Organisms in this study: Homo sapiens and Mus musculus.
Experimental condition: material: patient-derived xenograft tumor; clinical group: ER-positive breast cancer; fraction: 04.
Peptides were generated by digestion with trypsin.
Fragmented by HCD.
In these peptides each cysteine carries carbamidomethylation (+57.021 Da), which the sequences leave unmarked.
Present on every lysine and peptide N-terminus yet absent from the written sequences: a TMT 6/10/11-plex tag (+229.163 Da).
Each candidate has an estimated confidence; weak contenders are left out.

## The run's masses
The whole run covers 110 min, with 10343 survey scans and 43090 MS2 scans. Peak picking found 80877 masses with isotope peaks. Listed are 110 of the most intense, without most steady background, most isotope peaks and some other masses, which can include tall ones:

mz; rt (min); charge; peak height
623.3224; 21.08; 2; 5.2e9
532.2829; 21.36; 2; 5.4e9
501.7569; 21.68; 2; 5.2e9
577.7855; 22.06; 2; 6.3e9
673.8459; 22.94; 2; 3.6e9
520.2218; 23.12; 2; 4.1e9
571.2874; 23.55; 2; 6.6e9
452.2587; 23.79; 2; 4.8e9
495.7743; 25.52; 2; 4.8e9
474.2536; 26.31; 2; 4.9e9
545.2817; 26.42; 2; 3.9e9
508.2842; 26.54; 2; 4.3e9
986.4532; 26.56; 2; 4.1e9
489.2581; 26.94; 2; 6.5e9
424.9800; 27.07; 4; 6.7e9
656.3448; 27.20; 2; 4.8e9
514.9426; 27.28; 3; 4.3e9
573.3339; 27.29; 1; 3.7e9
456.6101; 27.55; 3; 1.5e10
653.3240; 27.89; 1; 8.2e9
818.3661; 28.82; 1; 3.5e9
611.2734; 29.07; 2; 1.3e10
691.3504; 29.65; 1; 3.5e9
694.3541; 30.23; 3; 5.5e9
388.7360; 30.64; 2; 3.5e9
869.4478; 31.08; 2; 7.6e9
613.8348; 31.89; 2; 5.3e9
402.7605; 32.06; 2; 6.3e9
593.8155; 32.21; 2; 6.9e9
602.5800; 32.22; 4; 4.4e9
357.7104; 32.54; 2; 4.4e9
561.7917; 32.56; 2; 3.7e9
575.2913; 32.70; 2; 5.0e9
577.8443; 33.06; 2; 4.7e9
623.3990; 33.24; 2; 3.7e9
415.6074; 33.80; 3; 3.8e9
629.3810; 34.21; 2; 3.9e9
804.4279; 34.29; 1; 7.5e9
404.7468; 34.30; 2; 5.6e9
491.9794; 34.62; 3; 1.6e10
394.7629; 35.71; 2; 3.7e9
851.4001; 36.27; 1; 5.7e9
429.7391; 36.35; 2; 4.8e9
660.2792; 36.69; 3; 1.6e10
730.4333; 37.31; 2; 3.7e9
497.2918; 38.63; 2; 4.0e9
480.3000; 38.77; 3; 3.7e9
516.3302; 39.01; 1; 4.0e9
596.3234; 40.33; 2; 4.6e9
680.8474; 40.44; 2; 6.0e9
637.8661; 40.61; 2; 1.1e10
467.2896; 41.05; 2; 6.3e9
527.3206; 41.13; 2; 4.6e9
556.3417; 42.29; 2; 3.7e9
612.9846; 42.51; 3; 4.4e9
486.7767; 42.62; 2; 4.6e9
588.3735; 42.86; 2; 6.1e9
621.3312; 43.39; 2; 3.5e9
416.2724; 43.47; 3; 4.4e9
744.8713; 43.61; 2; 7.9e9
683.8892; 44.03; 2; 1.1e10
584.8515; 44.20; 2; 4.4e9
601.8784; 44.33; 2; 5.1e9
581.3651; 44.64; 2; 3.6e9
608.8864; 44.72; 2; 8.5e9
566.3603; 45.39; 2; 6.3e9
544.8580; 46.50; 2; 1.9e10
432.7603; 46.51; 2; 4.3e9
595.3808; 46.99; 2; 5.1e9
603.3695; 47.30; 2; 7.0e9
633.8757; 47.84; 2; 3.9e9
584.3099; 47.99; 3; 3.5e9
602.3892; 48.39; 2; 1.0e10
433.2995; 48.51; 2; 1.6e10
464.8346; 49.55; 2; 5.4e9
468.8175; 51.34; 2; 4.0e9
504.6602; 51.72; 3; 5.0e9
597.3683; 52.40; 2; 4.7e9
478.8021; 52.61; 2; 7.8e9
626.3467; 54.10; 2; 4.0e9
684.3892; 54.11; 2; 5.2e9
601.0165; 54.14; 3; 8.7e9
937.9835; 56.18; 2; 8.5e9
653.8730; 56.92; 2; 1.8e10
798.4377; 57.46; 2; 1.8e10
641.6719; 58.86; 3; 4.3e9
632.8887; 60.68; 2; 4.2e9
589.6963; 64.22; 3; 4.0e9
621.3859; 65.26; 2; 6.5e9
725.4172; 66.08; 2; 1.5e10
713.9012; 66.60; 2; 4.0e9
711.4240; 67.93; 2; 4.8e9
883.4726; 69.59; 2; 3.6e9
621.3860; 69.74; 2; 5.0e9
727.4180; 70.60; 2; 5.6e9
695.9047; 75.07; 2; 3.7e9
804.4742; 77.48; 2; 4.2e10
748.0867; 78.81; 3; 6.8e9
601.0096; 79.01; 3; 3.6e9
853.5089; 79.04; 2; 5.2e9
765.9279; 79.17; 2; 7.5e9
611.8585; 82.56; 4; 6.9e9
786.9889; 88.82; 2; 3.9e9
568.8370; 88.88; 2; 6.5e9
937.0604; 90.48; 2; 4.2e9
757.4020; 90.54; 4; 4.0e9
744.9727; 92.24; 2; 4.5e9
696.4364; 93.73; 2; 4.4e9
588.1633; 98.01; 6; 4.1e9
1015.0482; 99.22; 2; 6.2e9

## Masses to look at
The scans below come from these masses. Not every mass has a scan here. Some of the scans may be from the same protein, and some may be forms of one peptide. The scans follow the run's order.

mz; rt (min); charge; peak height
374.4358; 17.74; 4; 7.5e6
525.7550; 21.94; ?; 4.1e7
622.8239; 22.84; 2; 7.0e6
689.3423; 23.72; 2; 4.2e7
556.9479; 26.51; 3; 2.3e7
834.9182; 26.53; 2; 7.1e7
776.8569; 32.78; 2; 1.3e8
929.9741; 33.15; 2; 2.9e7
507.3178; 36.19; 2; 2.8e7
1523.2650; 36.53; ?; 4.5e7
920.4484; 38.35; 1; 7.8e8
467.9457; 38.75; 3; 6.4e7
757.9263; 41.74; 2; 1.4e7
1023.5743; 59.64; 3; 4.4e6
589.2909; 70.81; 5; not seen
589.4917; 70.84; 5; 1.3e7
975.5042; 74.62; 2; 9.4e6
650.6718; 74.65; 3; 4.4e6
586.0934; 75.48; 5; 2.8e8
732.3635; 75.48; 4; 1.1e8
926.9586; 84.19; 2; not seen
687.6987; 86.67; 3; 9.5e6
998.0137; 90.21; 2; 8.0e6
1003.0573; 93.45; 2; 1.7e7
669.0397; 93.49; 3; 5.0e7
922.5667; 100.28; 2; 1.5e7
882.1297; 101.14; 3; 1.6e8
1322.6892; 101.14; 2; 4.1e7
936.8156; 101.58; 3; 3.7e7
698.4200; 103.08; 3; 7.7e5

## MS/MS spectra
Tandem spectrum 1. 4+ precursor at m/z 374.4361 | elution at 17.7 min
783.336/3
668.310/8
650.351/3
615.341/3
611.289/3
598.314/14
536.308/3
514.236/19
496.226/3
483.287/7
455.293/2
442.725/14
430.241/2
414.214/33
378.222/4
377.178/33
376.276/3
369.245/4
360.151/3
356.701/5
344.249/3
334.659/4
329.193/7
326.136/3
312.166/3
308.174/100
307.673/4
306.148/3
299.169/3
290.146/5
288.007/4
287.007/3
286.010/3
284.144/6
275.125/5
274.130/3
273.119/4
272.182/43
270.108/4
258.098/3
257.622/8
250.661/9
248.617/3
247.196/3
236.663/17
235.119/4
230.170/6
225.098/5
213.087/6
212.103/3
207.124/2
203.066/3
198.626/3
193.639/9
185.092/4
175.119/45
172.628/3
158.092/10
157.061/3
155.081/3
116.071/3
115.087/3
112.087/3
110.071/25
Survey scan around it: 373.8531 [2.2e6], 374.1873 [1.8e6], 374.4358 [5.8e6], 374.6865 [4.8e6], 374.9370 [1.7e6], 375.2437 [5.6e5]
Candidate peptides:
  RNDPDGPHSDR - 0.99
Source protein: Dipeptidyl peptidase 8 (DPP8, Q6V1X1, Homo sapiens)
Assigned peaks: 110.07: Imm-H; 112.09: Imm-R-NH3; 155.08: internal-GP; 158.09: y1-NH3; 175.12: y1; 185.09: internal-DP-CO; 193.64: b1++; 203.07: internal-SD; 207.12: internal-PH-CO; 213.09: internal-DP; 225.10: internal-HS; 230.17: intact tag; 235.12: internal-PH; 248.62: y4-H2O++; 250.66: b2++; 257.62: y4++; 270.11: internal-PDG; 273.12: y2-NH3; 290.15: y2; 299.17: b3-H2O++; 306.15: y5++; 308.17: b3++; 334.66: y6++; 356.70: b4++; 360.15: y3-NH3; 377.18: y3; 414.21: b5++; 442.73: b6++; 483.29: b2-NH3; 496.23: y4-H2O; 514.24: y4; 598.31: b3-NH3; 611.29: y5; 615.34: b3; 668.31: y6; 783.34: y7

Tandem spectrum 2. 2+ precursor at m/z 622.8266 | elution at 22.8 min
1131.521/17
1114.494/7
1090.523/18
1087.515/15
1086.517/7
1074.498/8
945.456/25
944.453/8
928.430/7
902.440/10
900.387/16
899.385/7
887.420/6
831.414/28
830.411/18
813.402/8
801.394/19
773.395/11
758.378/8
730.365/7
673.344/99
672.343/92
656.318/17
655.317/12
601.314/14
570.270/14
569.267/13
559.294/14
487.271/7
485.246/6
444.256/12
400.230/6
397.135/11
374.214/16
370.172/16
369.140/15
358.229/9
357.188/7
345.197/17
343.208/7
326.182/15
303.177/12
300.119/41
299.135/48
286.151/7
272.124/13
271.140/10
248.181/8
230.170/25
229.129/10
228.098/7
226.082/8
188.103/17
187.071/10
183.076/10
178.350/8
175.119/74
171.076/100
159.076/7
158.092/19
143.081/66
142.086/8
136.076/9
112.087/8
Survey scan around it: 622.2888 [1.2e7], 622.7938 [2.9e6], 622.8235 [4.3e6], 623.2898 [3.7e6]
Candidate peptides:
  QENAETPAR - 0.99
Source protein: Beta/gamma crystallin domain-containing protein 1 (CRYBG1, Q9Y4K1, Homo sapiens)
Assigned peaks: 112.09: Imm-R-NH3; 158.09: y1-NH3; 175.12: y1; 229.13: y2-NH3; 230.17: intact tag; 326.18: y3-NH3; 343.21: y3; 358.23: b1; 444.26: y4; 487.27: b2; 601.31: b3; 758.38: y7; 773.40: a5; 801.39: b5; 887.42: y8; 902.44: b6

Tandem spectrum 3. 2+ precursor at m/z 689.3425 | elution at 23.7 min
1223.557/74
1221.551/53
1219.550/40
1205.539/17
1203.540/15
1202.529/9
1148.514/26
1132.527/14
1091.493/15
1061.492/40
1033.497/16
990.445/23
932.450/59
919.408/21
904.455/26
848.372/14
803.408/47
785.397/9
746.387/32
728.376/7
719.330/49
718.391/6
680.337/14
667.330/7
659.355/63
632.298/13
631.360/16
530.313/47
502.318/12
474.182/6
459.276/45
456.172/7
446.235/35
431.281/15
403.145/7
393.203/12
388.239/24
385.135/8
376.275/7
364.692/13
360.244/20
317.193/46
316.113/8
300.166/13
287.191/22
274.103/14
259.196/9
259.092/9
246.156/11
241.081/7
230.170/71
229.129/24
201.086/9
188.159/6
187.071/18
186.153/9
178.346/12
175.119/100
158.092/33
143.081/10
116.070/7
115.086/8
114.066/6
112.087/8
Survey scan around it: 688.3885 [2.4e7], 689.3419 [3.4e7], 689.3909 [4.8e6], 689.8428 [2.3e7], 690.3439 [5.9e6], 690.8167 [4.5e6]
Candidate peptides:
  GTAAESGEEAAR - 0.99
Source protein: Beta/gamma crystallin domain-containing protein 1 (CRYBG1, Q9Y4K1, Homo sapiens)
Assigned peaks: 112.09: Imm-R-NH3; 115.09: internal-AA-CO; 143.08: internal-AA; 158.09: y1-NH3; 175.12: y1; 187.07: internal-GE; 201.09: internal-AE; 229.13: y2-NH3; 230.17: intact tag; 241.08: internal-EE-H2O; 246.16: y2; 259.09: internal-EE; 259.20: a1; 274.10: internal-ESG; 287.19: b1; 300.17: y3-NH3; 316.11: internal-GEE; 317.19: y3; 360.24: a2; 388.24: b2; 403.15: internal-ESGE; 431.28: a3; 446.24: y4; 459.28: b3; 502.32: a4; 530.31: b4; 631.36: a5; 632.30: y6; 659.36: b5; 680.34: parent-H2O++; 718.39: a6; 719.33: y7; 728.38: b6-H2O; 746.39: b6; 785.40: b7-H2O; 803.41: b7; 848.37: y8; 904.46: a8; 919.41: y9; 932.45: b8; 990.45: y10; 1033.50: a9; 1061.49: b9; 1091.49: y11; 1132.53: b10

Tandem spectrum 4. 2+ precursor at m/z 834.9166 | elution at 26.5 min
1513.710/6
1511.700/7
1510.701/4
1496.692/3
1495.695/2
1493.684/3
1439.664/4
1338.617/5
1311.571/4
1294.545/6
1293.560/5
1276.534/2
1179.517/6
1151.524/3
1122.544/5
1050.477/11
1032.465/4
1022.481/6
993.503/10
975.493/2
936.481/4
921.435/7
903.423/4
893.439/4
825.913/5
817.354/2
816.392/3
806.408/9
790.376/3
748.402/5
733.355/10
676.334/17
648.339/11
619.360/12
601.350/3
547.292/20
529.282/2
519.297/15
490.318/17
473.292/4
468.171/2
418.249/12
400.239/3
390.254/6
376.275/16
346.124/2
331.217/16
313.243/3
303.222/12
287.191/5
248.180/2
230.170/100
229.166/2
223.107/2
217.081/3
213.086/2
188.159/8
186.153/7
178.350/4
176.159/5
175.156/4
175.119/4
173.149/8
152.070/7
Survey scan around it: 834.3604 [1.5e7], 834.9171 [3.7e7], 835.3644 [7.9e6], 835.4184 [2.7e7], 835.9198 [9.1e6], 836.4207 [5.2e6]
Candidate peptides:
  TSEEGTSEENK - 0.99
Source protein: General transcription factor 3C polypeptide 3 (GTF3C3, Q9Y5Q9, Homo sapiens)
Assigned peaks: 217.08: internal-SE; 230.17: intact tag; 303.22: a1; 331.22: b1; 346.12: internal-SEE; 376.28: y1; 390.25: a2; 400.24: b2-H2O; 418.25: b2; 473.29: y2-NH3; 490.32: y2; 519.30: a3; 529.28: b3-H2O; 547.29: b3; 601.35: y3-H2O; 619.36: y3; 648.34: a4; 676.33: b4; 733.36: b5; 748.40: y4; 816.39: b6-H2O; 825.91: parent-H2O++; 893.44: a7; 903.42: b7-H2O; 921.44: b7; 936.48: y6; 975.49: y7-H2O; 993.50: y7; 1022.48: a8; 1032.47: b8-H2O; 1050.48: b8; 1122.54: y8; 1151.52: a9; 1179.52: b9; 1276.53: b10-NH3; 1293.56: b10; 1338.62: y10

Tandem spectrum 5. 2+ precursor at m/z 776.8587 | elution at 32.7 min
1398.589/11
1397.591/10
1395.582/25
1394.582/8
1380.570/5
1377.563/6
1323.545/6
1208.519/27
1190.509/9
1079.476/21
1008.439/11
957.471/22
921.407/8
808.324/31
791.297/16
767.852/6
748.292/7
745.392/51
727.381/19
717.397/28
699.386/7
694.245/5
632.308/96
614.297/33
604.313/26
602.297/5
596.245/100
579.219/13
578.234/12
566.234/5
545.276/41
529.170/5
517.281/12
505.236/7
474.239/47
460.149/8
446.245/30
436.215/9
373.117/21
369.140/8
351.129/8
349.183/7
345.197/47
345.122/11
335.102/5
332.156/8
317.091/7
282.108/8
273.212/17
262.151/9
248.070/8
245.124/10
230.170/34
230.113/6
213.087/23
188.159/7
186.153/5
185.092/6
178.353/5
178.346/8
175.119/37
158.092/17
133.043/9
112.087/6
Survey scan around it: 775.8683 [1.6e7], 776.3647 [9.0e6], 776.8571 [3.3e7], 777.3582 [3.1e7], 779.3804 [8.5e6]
Candidate peptides:
  DEASLPDCSSSR - 0.99
Source protein: Myocardin-related transcription factor B (MRTFB, Q9ULH7, Homo sapiens)
Assigned peaks: 112.09: Imm-R-NH3; 133.04: Imm-C(cam); 158.09: y1-NH3; 175.12: y1; 185.09: internal-PD-CO; 213.09: internal-PD; 230.17: intact tag; 245.12: y2-NH3; 248.07: internal-CS; 262.15: y2; 317.09: internal-CSS-H2O; 332.16: y3-NH3; 335.10: internal-CSS; 345.20: b1; 349.18: y3; 373.12: internal-PDC; 436.22: y4; 446.25: a2; 460.15: internal-PDCS; 474.24: b2; 517.28: a3; 545.28: b3; 578.23: y5-H2O; 579.22: y5-NH3; 596.25: y5; 604.31: a4; 614.30: b4-H2O; 632.31: b4; 694.25: y6-NH3; 717.40: a5; 727.38: b5-H2O; 745.39: b5; 767.85: parent-H2O++; 791.30: y7-NH3; 808.32: y7; 921.41: y8; 957.47: b7; 1008.44: y9; 1079.48: y10; 1190.51: y11-H2O; 1208.52: y11

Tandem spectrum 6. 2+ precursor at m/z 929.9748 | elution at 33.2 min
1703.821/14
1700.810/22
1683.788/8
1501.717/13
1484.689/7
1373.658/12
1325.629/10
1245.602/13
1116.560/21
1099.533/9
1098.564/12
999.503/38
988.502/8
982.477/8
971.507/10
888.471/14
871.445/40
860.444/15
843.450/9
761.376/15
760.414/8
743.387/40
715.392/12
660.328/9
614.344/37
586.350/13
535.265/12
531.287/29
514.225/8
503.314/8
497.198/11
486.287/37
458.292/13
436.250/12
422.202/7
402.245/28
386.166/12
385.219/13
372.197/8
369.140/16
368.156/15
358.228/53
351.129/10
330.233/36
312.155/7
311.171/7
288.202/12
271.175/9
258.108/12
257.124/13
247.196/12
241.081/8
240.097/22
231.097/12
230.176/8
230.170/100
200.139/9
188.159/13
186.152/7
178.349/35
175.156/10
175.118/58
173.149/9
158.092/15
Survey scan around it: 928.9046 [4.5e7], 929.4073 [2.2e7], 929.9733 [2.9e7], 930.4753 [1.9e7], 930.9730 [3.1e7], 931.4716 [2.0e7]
Candidate peptides:
  QQQEQQVTEENLR - 0.99
Source protein: Plasmalemma vesicle-associated protein (Plvap, Q91VC4, Mus musculus)
Assigned peaks: 158.09: y1-NH3; 175.12: y1; 230.17: intact tag; 231.10: internal-TE; 240.10: internal-QE-H2O; 257.12: internal-QQ; 258.11: internal-QE; 271.18: y2-NH3; 288.20: y2; 330.23: a1; 358.23: b1; 368.16: internal-QQE-H2O; 385.22: y3-NH3; 386.17: internal-QQE; 402.25: y3; 458.29: a2; 486.29: b2; 514.23: internal-QQEQ; 531.29: y4; 586.35: a3; 614.34: b3; 660.33: y5; 715.39: a4; 743.39: b4; 761.38: y6; 843.45: a5; 860.44: y7; 871.45: b5; 971.51: a6; 982.48: b6-NH3; 988.50: y8; 999.50: b6; 1098.56: b7; 1099.53: y9-NH3; 1116.56: y9; 1245.60: y10; 1373.66: y11; 1484.69: y12-NH3; 1501.72: y12

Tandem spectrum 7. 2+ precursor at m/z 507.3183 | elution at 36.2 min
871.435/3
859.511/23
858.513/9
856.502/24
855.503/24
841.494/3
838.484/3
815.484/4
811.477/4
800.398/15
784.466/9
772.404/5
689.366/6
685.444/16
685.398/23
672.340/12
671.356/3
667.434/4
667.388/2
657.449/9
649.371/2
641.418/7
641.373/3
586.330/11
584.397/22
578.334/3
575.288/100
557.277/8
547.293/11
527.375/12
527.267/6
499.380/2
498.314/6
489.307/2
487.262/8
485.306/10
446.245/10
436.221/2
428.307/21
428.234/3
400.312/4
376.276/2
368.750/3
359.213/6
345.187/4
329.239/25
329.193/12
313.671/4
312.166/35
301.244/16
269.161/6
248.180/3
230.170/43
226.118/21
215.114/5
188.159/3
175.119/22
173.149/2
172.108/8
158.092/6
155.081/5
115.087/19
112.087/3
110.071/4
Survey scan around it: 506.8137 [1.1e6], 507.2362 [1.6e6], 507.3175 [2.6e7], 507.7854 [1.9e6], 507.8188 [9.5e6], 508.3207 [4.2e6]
Candidate peptides:
  VVVGTPGR - 0.99
Source protein: ATP-dependent RNA helicase DDX39A (DDX39A, O00148, Homo sapiens)
Assigned peaks: 112.09: Imm-R-NH3; 158.09: y1-NH3; 175.12: y1; 215.11: y2-NH3; 230.17: intact tag; 301.24: a1; 312.17: y3-NH3; 329.19: y3; 329.24: b1; 400.31: a2; 428.31: b2; 487.26: y5; 498.31: parent-H2O++; 499.38: a3; 527.38: b3; 584.40: b4; 586.33: y6; 657.45: a5; 667.39: y7-H2O; 667.43: b5-H2O; 685.40: y7; 685.44: b5

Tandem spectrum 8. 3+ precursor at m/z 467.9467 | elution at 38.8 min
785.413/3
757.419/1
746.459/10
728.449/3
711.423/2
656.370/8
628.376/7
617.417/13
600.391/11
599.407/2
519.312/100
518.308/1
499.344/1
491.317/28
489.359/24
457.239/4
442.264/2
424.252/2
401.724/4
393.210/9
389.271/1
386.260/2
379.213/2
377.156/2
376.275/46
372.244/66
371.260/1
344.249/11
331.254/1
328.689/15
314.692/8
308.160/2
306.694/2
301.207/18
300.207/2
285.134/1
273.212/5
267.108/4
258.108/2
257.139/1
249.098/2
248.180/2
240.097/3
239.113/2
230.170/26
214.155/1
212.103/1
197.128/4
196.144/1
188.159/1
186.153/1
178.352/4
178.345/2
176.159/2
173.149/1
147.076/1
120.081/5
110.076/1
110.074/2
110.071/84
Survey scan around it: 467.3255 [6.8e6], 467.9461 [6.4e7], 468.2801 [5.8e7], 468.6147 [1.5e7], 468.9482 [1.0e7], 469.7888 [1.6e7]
Candidate peptides:
  AAFHEQIK - 0.99
Source protein: Myocardin-related transcription factor B (MRTFB, Q9ULH7, Homo sapiens)
Assigned peaks: 110.07: Imm-H; 120.08: Imm-F; 230.17: intact tag; 239.11: internal-HE-CO; 240.10: internal-EQ-H2O; 249.10: internal-HE-H2O; 257.14: internal-FH-CO; 258.11: internal-EQ; 267.11: internal-HE; 273.21: a1; 285.13: internal-FH; 301.21: b1; 328.69: b4++; 344.25: a2; 372.24: b2; 376.28: y1; 393.21: b5++; 442.26: y5++; 457.24: b6++; 489.36: y2; 491.32: a3; 519.31: b3; 599.41: y3-H2O; 600.39: y3-NH3; 617.42: y3; 628.38: a4; 656.37: b4; 728.45: y4-H2O; 746.46: y4; 757.42: a5; 785.41: b5

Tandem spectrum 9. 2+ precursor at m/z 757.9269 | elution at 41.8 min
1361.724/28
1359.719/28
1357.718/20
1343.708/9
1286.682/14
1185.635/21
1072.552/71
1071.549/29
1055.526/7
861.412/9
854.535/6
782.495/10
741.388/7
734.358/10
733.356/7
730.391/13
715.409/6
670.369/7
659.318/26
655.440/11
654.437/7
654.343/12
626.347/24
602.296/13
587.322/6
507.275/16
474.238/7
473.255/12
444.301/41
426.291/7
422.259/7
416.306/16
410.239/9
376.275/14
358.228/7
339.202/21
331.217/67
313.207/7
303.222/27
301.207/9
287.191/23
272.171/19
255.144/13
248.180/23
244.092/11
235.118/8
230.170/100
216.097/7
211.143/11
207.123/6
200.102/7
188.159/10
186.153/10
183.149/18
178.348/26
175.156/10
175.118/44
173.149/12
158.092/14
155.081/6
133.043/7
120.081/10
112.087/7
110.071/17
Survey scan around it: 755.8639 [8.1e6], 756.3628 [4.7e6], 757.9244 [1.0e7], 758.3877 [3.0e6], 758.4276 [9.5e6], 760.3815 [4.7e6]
Candidate peptides:
  TLPIQAQSQGSR - 0.90
Source protein: Beta/gamma crystallin domain-containing protein 1 (CRYBG1, Q9Y4K1, Homo sapiens)
Assigned peaks: 112.09: Imm-R-NH3; 158.09: y1-NH3; 175.12: y1; 230.17: intact tag; 303.22: a1; 331.22: b1; 339.20: internal-PIQ; 410.24: internal-PIQA; 416.31: a2; 426.29: b2-H2O; 444.30: b2; 654.44: b4; 733.36: y7; 782.50: b5; 861.41: y8; 1071.55: y10

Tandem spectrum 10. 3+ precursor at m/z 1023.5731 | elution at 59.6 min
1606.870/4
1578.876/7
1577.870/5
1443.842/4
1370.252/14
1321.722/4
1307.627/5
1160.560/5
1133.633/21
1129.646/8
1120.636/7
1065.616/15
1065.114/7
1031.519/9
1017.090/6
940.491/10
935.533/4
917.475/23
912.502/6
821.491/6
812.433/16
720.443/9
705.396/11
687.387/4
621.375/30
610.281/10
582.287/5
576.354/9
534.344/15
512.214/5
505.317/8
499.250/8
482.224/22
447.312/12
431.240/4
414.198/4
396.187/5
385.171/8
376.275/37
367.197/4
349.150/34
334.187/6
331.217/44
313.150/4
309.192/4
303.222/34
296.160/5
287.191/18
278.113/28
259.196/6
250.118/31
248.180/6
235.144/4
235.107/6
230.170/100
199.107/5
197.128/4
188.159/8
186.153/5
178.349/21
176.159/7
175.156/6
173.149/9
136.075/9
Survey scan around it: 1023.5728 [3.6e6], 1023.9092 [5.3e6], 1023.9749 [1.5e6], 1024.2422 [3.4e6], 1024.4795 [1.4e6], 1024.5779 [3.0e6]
Candidate peptides:
  TPPTADQPPPRPAAPVLPTNTVSSAK - 0.90
Source protein: Myocardin-related transcription factor B (MRTFB, Q9ULH7, Homo sapiens)
Assigned peaks: 230.17: intact tag; 296.16: internal-PPT; 303.22: a1; 313.15: internal-PTN; 331.22: b1; 367.20: internal-PPTA; 376.28: y1; 385.17: internal-PTAD; 414.20: internal-PTNT; 447.31: y2; 482.22: internal-PPTAD; 534.34: y3; 610.28: internal-PPTADQ; 621.38: y4; 720.44: y5; 812.43: b6; 821.49: y6; 912.50: a7; 935.53: y7; 940.49: b7; 1065.11: y19++; 1065.62: y19++ 13C; 1120.64: y20-NH3++; 1133.63: y9

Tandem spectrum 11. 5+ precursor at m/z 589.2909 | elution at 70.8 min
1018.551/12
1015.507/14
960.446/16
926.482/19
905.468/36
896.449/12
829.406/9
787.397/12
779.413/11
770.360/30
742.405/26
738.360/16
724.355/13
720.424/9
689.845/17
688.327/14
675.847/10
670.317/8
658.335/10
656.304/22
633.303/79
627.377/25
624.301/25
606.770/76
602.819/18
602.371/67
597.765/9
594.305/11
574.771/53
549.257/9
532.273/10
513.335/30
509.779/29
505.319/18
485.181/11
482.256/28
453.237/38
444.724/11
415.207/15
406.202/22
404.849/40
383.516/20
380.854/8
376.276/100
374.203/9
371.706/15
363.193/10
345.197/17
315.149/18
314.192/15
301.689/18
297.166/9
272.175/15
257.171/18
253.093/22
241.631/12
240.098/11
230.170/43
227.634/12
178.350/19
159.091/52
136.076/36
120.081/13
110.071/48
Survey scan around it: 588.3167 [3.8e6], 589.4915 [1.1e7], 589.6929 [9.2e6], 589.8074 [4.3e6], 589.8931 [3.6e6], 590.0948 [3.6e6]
Candidate peptides:
  DHM[Oxidation]VTMHDVLDAQWLYDNHK - 0.99
Source protein: H/ACA ribonucleoprotein complex subunit DKC1 (DKC1, O60832, Homo sapiens)
Assigned peaks: 110.07: Imm-H; 136.08: Imm-Y; 159.09: Imm-W; 230.17: intact tag; 241.63: b2++; 253.09: internal-HD; 257.17: y2++; 314.19: y3++; 315.15: b3++; 345.20: b1; 363.19: y4-NH3++; 371.71: y4++; 376.28: y1; 404.85: b8+++; 406.20: b5-H2O++; 415.21: b5++; 444.72: y5-NH3++; 453.24: y5++; 482.26: b2; 485.18: internal-TMHD; 509.78: y6++; 513.34: y2; 549.26: b7++; 594.31: y7-NH3++; 597.77: b8-H2O++; 602.82: y7++; 606.77: b8++; 627.38: y3; 656.30: b9++; 658.34: y8-NH3++; 742.41: y4; 770.36: b11++; 829.41: b5; 896.45: b6-CH4SO; 905.47: y5; 960.45: b6; 1018.55: y6

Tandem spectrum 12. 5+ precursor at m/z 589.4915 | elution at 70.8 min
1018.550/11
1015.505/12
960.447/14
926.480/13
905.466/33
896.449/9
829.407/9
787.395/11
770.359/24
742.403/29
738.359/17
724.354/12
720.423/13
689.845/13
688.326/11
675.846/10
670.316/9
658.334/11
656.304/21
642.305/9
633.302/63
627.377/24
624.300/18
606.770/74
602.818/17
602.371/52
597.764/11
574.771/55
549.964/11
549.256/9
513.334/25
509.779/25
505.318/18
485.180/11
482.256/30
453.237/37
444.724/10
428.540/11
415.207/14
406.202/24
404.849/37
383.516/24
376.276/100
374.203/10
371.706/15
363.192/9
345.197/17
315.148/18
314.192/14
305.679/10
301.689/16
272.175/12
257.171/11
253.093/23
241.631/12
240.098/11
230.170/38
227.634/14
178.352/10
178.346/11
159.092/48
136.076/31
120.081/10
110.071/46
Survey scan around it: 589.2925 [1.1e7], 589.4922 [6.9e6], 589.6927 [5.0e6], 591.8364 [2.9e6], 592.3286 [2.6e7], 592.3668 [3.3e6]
Candidate peptides:
  DHM[Oxidation]VTMHDVLDAQWLYDNHK picked at isotope +1 - 0.98
Source protein: H/ACA ribonucleoprotein complex subunit DKC1 (DKC1, O60832, Homo sapiens)
Assigned peaks: 110.07: Imm-H; 136.08: Imm-Y; 159.09: Imm-W; 230.17: intact tag; 241.63: b2++; 253.09: internal-HD; 257.17: y2++; 305.68: y3-NH3++; 314.19: y3++; 315.15: b3++; 345.20: b1; 363.19: y4-NH3++; 371.71: y4++; 376.28: y1; 404.85: b8+++; 406.20: b5-H2O++; 415.21: b5++; 444.72: y5-NH3++; 453.24: y5++; 482.26: b2; 485.18: internal-TMHD; 509.78: y6++; 513.33: y2; 549.26: b7++; 597.76: b8-H2O++; 602.82: y7++; 606.77: b8++; 627.38: y3; 642.31: b14+++; 656.30: b9++; 658.33: y8-NH3++; 742.40: y4; 770.36: b11++; 829.41: b5; 896.45: b6-CH4SO; 905.47: y5; 960.45: b6; 1018.55: y6

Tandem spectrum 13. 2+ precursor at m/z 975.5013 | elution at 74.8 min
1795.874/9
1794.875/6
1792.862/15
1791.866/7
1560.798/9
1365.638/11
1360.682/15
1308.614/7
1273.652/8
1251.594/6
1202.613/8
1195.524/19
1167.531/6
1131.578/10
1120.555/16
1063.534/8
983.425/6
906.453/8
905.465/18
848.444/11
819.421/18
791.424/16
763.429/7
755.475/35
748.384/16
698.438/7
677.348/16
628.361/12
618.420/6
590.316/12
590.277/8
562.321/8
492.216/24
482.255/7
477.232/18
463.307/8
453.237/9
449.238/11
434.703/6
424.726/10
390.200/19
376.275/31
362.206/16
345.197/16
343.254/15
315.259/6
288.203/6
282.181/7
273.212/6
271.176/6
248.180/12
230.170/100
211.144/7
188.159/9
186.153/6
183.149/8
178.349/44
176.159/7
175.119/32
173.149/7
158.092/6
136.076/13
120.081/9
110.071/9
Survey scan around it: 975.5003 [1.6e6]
Candidate peptides:
  CSLSAASCEPLASVLR - 0.99
Source protein: Ribonuclease inhibitor (RNH1, P13489, Homo sapiens)
Assigned peaks: 158.09: y1-NH3; 175.12: y1; 230.17: intact tag; 271.18: y2-NH3; 282.18: internal-PLA; 288.20: y2; 362.21: a1; 390.20: b1; 449.24: a2; 477.23: b2; 562.32: a3; 590.32: b3; 677.35: b4; 748.38: b5; 755.48: y7; 791.42: a6; 819.42: b6; 906.45: b7; 1131.58: y10; 1167.53: a9; 1195.52: b9; 1202.61: y11; 1273.65: y12; 1360.68: y13; 1560.80: y15

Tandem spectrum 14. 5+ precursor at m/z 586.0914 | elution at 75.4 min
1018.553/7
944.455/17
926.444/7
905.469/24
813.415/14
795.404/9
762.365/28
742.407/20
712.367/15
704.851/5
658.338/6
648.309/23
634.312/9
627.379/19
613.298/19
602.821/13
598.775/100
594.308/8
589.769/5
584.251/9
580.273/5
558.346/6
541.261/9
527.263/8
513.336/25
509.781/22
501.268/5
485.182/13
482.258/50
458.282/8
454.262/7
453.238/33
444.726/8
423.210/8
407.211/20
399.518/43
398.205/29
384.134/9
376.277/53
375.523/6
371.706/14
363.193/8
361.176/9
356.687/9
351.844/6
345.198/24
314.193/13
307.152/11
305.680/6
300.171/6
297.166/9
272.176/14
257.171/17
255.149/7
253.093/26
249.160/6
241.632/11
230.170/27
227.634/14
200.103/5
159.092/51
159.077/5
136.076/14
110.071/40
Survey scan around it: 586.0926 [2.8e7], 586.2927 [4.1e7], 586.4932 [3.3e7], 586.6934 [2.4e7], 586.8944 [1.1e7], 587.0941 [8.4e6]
Compared with scan 11, this peptide measures about 16.00 Da lighter. The peaks in common include scan 11's y3++, y4, y4++, y5, y5++, y6, y6++ and y7++. Shifted by that mass, divided by the ion's charge: scan 11's b3++ to 307.15, b5 to 813.42, b5++ to 407.21, b6 to 944.46, b7++ to 541.26.
Candidate peptides:
  DHMVTMHDVLDAQWLYDNHK - 0.99
Source protein: H/ACA ribonucleoprotein complex subunit DKC1 (DKC1, O60832, Homo sapiens)
Assigned peaks: 110.07: Imm-H; 136.08: Imm-Y; 159.09: Imm-W; 200.10: internal-AQ; 230.17: intact tag; 241.63: b2++; 253.09: internal-HD; 257.17: y2++; 272.18: internal-WL-CO; 300.17: internal-WL; 305.68: y3-NH3++; 307.15: b3++; 314.19: y3++; 345.20: b1; 356.69: b4++; 361.18: b7+++; 363.19: y4-NH3++; 371.71: y4++; 376.28: y1; 384.13: internal-MHD; 398.21: b5-H2O++; 399.52: b8+++; 407.21: b5++; 444.73: y5-NH3++; 453.24: y5++; 454.26: a2; 482.26: b2; 485.18: internal-TMHD; 501.27: y6-NH3++; 509.78: y6++; 513.34: y2; 541.26: b7++; 589.77: b8-H2O++; 594.31: y7-NH3++; 598.78: b8++; 602.82: y7++; 613.30: b3; 627.38: y3; 648.31: b9++; 658.34: y8-NH3++; 704.85: b10++; 712.37: b4; 742.41: y4; 762.37: b11++; 795.40: b5-H2O; 813.42: b5; 905.47: y5; 926.44: b6-H2O; 944.46: b6; 1018.55: y6

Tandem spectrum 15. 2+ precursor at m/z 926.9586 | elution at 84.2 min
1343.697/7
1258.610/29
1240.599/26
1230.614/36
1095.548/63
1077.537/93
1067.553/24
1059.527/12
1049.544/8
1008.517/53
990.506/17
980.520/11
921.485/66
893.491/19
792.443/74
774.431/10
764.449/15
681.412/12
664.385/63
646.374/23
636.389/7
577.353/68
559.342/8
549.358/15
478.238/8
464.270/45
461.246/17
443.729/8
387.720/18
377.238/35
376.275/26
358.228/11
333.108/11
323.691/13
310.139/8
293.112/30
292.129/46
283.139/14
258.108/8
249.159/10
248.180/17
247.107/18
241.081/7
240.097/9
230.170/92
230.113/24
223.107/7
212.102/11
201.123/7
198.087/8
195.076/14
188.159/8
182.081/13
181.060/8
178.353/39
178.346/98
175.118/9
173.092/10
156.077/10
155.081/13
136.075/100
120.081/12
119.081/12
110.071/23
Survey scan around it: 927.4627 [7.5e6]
Candidate peptides:
  FSLSQESSYIATQY - 0.99
Source protein: Delta(14)-sterol reductase LBR (LBR, Q14739, Homo sapiens)
Assigned peaks: 120.08: Imm-F; 136.08: Imm-Y; 155.08: internal-AT-H2O; 173.09: internal-AT; 182.08: y1; 201.12: internal-SL; 212.10: internal-TQ-H2O; 230.11: internal-TQ; 230.17: intact tag; 240.10: internal-QE-H2O; 258.11: internal-QE; 292.13: y2-H2O; 293.11: y2-NH3; 310.14: y2; 377.24: b1; 464.27: b2; 549.36: a3; 559.34: b3-H2O; 577.35: b3; 636.39: a4; 646.37: b4-H2O; 664.39: b4; 764.45: a5; 774.43: b5-H2O; 792.44: b5; 893.49: a6; 921.49: b6; 980.52: a7; 990.51: b7-H2O; 1008.52: b7; 1067.55: a8; 1077.54: b8-H2O; 1095.55: b8; 1230.61: a9; 1240.60: b9-H2O; 1258.61: b9

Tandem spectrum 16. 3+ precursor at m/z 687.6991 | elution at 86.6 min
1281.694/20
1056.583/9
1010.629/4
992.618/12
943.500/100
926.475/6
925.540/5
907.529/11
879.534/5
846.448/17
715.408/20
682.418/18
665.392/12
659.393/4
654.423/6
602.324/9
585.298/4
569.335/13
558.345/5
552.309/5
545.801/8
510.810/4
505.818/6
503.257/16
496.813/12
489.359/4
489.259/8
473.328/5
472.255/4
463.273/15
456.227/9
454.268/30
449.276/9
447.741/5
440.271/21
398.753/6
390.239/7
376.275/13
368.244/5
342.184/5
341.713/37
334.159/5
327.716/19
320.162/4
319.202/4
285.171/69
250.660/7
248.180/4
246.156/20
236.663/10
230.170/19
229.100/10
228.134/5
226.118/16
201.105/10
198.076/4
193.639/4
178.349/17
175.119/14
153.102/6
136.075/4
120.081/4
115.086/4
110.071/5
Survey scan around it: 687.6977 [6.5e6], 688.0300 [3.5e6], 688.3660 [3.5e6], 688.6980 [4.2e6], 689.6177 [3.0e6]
Candidate peptides:
  RNS[Phospho]LPQIPMLNLEAR - 0.99
Source protein: Protein-tyrosine kinase 2-beta (PTK2B, Q14289, Homo sapiens)
Assigned peaks: 175.12: y1; 193.64: b1++; 201.11: internal-PM-CO; 226.12: internal-PQ; 228.13: internal-LN; 229.10: internal-PM; 230.17: intact tag; 246.16: y2; 250.66: b2++; 285.17: b3-H3PO4++; 334.16: b3++; 341.71: b4-H3PO4++; 342.18: internal-IPM; 390.24: b5-H3PO4++; 454.27: b6-H3PO4++; 456.23: internal-PMLN; 472.26: y8++; 503.26: b6++; 510.81: b7-H3PO4++; 569.34: b3-H3PO4; 585.30: y5-NH3; 602.32: y5; 682.42: b4-H3PO4; 715.41: y6; 846.45: y7; 907.53: b6-H3PO4; 926.48: y8-NH3; 943.50: y8; 1056.58: y9; 1281.69: y11

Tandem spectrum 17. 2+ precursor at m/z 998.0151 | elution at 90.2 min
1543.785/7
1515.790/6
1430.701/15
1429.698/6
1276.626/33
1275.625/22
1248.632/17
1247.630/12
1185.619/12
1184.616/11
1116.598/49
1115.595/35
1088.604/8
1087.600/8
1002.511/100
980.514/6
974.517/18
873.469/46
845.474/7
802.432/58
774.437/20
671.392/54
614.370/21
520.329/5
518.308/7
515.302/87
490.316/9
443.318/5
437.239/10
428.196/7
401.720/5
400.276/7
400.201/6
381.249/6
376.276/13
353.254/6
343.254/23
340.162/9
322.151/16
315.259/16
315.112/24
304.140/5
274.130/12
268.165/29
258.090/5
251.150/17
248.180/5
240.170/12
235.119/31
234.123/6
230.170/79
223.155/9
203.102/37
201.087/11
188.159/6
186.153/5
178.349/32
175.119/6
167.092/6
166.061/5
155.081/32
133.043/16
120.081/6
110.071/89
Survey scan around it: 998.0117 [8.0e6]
Candidate peptides:
  LGDVGMAELCPGLLHPS - 0.99
Source protein: Ribonuclease inhibitor (RNH1, P13489, Homo sapiens)
Assigned peaks: 110.07: Imm-H; 133.04: Imm-C(cam); 155.08: internal-PG; 201.09: internal-AE; 203.10: y2; 223.16: internal-LH-CO; 230.17: intact tag; 235.12: internal-HP; 251.15: internal-LH; 258.09: internal-CP; 268.17: internal-PGL; 315.11: internal-CPG; 315.26: a1; 322.15: y3-H2O; 340.16: y3; 343.25: b1; 381.25: internal-PGLL; 400.28: b2; 428.20: internal-LCPG; 515.30: b3; 518.31: internal-PGLLH; 614.37: b4; 671.39: b5; 774.44: a6; 802.43: b6; 845.47: a7; 873.47: b7; 974.52: a8; 1002.51: b8; 1087.60: a9; 1088.60: a9 13C; 1115.60: b9; 1247.63: a10; 1248.63: a10 13C; 1275.63: b10; 1276.63: b10 13C; 1429.70: b12

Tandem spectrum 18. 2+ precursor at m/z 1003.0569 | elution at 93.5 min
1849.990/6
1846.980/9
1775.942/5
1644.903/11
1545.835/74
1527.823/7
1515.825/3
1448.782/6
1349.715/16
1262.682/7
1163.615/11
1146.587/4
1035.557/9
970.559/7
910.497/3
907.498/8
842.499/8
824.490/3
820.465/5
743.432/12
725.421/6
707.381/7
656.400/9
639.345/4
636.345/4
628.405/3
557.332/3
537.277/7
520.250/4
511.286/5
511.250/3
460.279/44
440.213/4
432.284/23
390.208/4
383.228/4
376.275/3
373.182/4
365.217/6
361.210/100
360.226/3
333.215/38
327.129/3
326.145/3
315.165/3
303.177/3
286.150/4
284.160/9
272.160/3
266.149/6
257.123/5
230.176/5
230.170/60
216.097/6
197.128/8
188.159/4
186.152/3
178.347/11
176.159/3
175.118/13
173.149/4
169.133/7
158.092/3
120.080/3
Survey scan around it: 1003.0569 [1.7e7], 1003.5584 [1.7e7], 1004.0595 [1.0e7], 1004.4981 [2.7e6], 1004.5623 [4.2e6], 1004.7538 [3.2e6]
Candidate peptides:
  MVPVSVQQSLAVFSQR - 0.99
Source protein: Programmed cell death 6-interacting protein (Pdcd6ip, Q9WU78, Mus musculus)
Assigned peaks: 120.08: Imm-F; 158.09: y1-NH3; 169.13: internal-VP-CO; 175.12: y1; 197.13: internal-VP; 216.10: internal-QS; 230.17: intact tag; 257.12: internal-QQ; 266.15: internal-PVS-H2O; 272.16: internal-SLA; 284.16: internal-PVS; 286.15: y2-NH3; 303.18: y2; 315.17: internal-SVQ; 333.22: a1; 361.21: b1; 373.18: y3-NH3; 383.23: internal-VPVS; 390.21: y3; 432.28: a2; 460.28: b2; 511.29: internal-PVSVQ; 520.25: y4-NH3; 537.28: y4; 557.33: b3; 628.41: a4; 636.35: y5; 639.35: internal-PVSVQQ; 656.40: b4; 707.38: y6; 725.42: b5-H2O; 743.43: b5; 820.47: y7; 824.49: b6-H2O; 842.50: b6; 907.50: y8; 970.56: b7; 1035.56: y9; 1146.59: y10-NH3; 1163.62: y10; 1262.68: y11; 1349.72: y12; 1448.78: y13; 1527.82: y14-H2O; 1545.84: y14; 1644.90: y15

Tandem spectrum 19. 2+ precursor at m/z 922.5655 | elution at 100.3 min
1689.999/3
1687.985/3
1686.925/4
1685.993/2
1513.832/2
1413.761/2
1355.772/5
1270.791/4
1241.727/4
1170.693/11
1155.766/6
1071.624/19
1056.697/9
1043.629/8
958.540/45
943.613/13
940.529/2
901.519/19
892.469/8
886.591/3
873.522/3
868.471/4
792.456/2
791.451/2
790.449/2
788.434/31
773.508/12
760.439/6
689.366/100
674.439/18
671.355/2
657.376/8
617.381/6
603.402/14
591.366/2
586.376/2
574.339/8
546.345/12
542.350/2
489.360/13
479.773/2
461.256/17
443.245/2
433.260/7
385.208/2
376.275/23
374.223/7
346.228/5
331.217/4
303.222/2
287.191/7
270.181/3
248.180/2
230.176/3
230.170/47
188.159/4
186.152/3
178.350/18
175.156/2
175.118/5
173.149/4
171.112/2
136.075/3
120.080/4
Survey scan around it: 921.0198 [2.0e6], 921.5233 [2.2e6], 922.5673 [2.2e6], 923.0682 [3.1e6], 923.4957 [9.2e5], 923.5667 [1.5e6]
Candidate peptides:
  GSSIDVLGIVANLK - 0.99
Source protein: Beta/gamma crystallin domain-containing protein 1 (CRYBG1, Q9Y4K1, Homo sapiens)
Assigned peaks: 171.11: internal-LG; 230.17: intact tag; 270.18: internal-VLG; 287.19: b1; 346.23: a2; 374.22: b2; 376.28: y1; 385.21: internal-DVLG; 433.26: a3; 443.25: b3-H2O; 461.26: b3; 489.36: y2; 546.35: a4; 574.34: b4; 586.38: y3-NH3; 603.40: y3; 671.36: b5-H2O; 674.44: y4; 689.37: b5; 760.44: a6; 773.51: y5; 788.43: b6; 873.52: a7; 886.59: y6; 901.52: b7; 940.53: b8-H2O; 943.61: y7; 958.54: b8; 1043.63: a9; 1056.70: y8; 1071.62: b9; 1155.77: y9; 1170.69: b10; 1241.73: b11; 1270.79: y10; 1355.77: b12

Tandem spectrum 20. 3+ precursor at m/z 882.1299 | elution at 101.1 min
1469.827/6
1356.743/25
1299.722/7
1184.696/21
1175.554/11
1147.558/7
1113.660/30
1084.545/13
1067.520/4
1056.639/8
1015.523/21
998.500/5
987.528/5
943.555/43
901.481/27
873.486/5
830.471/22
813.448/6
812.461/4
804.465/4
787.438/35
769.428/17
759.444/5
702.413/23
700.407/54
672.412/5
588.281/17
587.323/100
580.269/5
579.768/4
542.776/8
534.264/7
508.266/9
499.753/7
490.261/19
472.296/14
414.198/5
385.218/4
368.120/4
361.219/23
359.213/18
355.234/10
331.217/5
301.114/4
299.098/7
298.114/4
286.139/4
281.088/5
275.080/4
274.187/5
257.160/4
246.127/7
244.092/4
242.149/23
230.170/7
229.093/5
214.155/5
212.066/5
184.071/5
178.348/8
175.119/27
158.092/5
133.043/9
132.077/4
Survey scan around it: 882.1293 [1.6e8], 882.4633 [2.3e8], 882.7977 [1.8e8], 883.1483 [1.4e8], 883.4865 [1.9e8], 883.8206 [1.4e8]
Candidate peptides:
  ELDLSNNCLGDAGILQLVESVR - 0.99
Source protein: Ribonuclease inhibitor (RNH1, P13489, Homo sapiens)
Assigned peaks: 133.04: Imm-C(cam); 158.09: y1-NH3; 175.12: y1; 214.16: internal-LQ-CO; 229.09: internal-NN; 230.17: intact tag; 242.15: internal-LQ; 244.09: internal-GDA; 257.16: y2-NH3; 274.19: y2; 275.08: internal-NC; 286.14: internal-LGD; 301.11: internal-GDAG; 331.22: a1; 355.23: internal-ILQ; 359.21: b1; 361.22: y3; 472.30: b2; 490.26: y4; 587.32: b3; 672.41: a4; 700.41: b4; 702.41: y6; 759.44: a5; 769.43: b5-H2O; 787.44: b5; 812.46: y7-H2O; 813.45: y7-NH3; 830.47: y7; 873.49: a6; 901.48: b6; 943.56: y8; 987.53: a7; 998.50: b7-NH3; 1015.52: b7; 1056.64: y9; 1113.66: y10; 1147.56: a8; 1175.55: b8; 1184.70: y11; 1299.72: y12; 1356.74: y13; 1469.83: y14

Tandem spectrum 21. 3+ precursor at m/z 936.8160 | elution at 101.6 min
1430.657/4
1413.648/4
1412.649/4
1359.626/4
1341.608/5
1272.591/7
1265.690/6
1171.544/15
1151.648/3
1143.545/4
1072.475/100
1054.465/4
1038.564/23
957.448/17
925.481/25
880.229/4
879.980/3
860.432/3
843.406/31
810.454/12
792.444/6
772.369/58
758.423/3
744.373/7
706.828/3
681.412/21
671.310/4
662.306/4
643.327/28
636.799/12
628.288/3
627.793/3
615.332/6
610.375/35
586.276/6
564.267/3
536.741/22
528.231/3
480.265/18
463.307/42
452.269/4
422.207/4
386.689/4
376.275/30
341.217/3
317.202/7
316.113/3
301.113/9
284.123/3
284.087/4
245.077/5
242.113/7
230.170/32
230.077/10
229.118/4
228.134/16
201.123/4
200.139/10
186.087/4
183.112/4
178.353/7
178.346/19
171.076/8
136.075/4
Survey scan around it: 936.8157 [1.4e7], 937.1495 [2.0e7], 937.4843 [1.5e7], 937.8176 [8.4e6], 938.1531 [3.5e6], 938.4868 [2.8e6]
Candidate peptides:
  SYYEANDVTSAINIIDEAFSK - 0.99
Source protein: General transcription factor 3C polypeptide 3 (GTF3C3, Q9Y5Q9, Homo sapiens)
Assigned peaks: 136.08: Imm-Y; 183.11: internal-VT-H2O; 186.09: internal-AN; 200.14: internal-IN-CO; 201.12: internal-VT; 228.13: internal-IN; 229.12: internal-ID; 230.08: internal-ND; 230.17: intact tag; 245.08: internal-DE; 301.11: internal-AND; 316.11: internal-DEA; 317.20: b1; 341.22: internal-INI; 376.28: y1; 452.27: a2; 463.31: y2; 480.27: b2; 610.38: y3; 615.33: a3; 643.33: b3; 681.41: y4; 744.37: a4; 772.37: b4; 792.44: y5-H2O; 810.45: y5; 843.41: b5; 925.48: y6; 957.45: b6; 1038.56: y7; 1054.47: b7-H2O; 1072.48: b7; 1143.55: a8; 1151.65: y8; 1171.54: b8; 1265.69: y9; 1272.59: b9; 1341.61: b10-H2O; 1359.63: b10; 1412.65: b11-H2O; 1413.65: b11-H2O 13C; 1430.66: b11

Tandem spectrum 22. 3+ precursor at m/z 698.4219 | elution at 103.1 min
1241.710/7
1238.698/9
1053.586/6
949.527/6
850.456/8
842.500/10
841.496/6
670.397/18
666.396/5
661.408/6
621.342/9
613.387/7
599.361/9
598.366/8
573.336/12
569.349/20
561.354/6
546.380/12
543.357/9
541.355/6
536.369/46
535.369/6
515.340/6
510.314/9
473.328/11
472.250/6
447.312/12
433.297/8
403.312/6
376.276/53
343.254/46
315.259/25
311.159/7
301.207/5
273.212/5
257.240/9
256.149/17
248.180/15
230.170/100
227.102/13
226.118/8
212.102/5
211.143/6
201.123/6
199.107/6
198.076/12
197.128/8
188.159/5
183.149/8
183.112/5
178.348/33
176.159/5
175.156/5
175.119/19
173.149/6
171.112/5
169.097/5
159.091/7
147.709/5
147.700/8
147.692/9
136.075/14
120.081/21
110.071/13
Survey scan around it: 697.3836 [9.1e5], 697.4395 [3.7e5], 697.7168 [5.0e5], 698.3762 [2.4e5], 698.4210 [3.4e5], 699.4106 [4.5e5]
Candidate peptides: none found

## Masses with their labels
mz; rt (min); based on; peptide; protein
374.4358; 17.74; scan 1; RNDPDGPHSDR; DPP8
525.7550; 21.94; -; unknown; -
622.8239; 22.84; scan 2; QENAETPAR; CRYBG1
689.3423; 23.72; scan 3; GTAAESGEEAAR; CRYBG1
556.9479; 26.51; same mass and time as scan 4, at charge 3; TSEEGTSEENK; GTF3C3
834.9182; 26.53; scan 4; TSEEGTSEENK; GTF3C3
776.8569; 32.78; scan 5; DEASLPDCSSSR; MRTFB
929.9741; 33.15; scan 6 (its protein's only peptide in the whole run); QQQEQQVTEENLR; Plvap (rests on one peptide)
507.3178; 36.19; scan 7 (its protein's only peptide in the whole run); VVVGTPGR; DDX39A (rests on one peptide)
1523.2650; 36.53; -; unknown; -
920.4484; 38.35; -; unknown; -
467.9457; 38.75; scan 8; AAFHEQIK; MRTFB
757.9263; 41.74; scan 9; TLPIQAQSQGSR; CRYBG1
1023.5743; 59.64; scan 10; TPPTADQPPPRPAAPVLPTNTVSSAK; MRTFB
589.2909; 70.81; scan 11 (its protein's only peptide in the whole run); DHM[Oxidation]VTMHDVLDAQWLYDNHK; DKC1 (rests on one peptide)
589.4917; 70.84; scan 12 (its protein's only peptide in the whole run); DHM[Oxidation]VTMHDVLDAQWLYDNHK picked at isotope +1; DKC1 (rests on one peptide)
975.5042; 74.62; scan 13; CSLSAASCEPLASVLR; RNH1
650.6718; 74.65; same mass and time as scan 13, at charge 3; CSLSAASCEPLASVLR; RNH1
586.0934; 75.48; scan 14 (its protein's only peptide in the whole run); DHMVTMHDVLDAQWLYDNHK; DKC1 (rests on one peptide)
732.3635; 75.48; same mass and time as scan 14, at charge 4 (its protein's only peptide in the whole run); DHMVTMHDVLDAQWLYDNHK; DKC1 (rests on one peptide)
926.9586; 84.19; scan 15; FSLSQESSYIATQY; LBR
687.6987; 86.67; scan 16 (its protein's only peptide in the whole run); RNS[Phospho]LPQIPMLNLEAR; PTK2B (rests on one peptide)
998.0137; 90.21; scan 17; LGDVGMAELCPGLLHPS; RNH1
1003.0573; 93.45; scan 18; MVPVSVQQSLAVFSQR; Pdcd6ip
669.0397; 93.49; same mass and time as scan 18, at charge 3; MVPVSVQQSLAVFSQR; Pdcd6ip
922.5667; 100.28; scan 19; GSSIDVLGIVANLK; CRYBG1
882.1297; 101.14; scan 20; ELDLSNNCLGDAGILQLVESVR; RNH1
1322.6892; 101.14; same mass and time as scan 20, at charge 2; ELDLSNNCLGDAGILQLVESVR; RNH1
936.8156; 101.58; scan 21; SYYEANDVTSAINIIDEAFSK; GTF3C3
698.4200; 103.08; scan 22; unknown; -

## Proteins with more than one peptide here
- Scans 2, 3, 9 and 19: 4 peptides of Beta/gamma crystallin domain-containing protein 1 (CRYBG1, Q9Y4K1, Homo sapiens). These scans cover residues 265-273, 554-565, 1037-1048 and 1741-1754 of its 2131 residues.
- Scans 4 and 21: 2 peptides of General transcription factor 3C polypeptide 3 (GTF3C3, Q9Y5Q9, Homo sapiens). These scans cover residues 299-319 and 361-371 of its 886 residues.
- Scans 5, 8 and 10: 3 peptides of Myocardin-related transcription factor B (MRTFB, Q9ULH7, Homo sapiens). These scans cover residues 68-75, 234-259 and 629-640 of its 1088 residues.
- Scans 13, 17 and 20: 3 peptides of Ribonuclease inhibitor (RNH1, P13489, Homo sapiens). These scans cover residues 152-167, 239-255 and 402-423 of its 461 residues.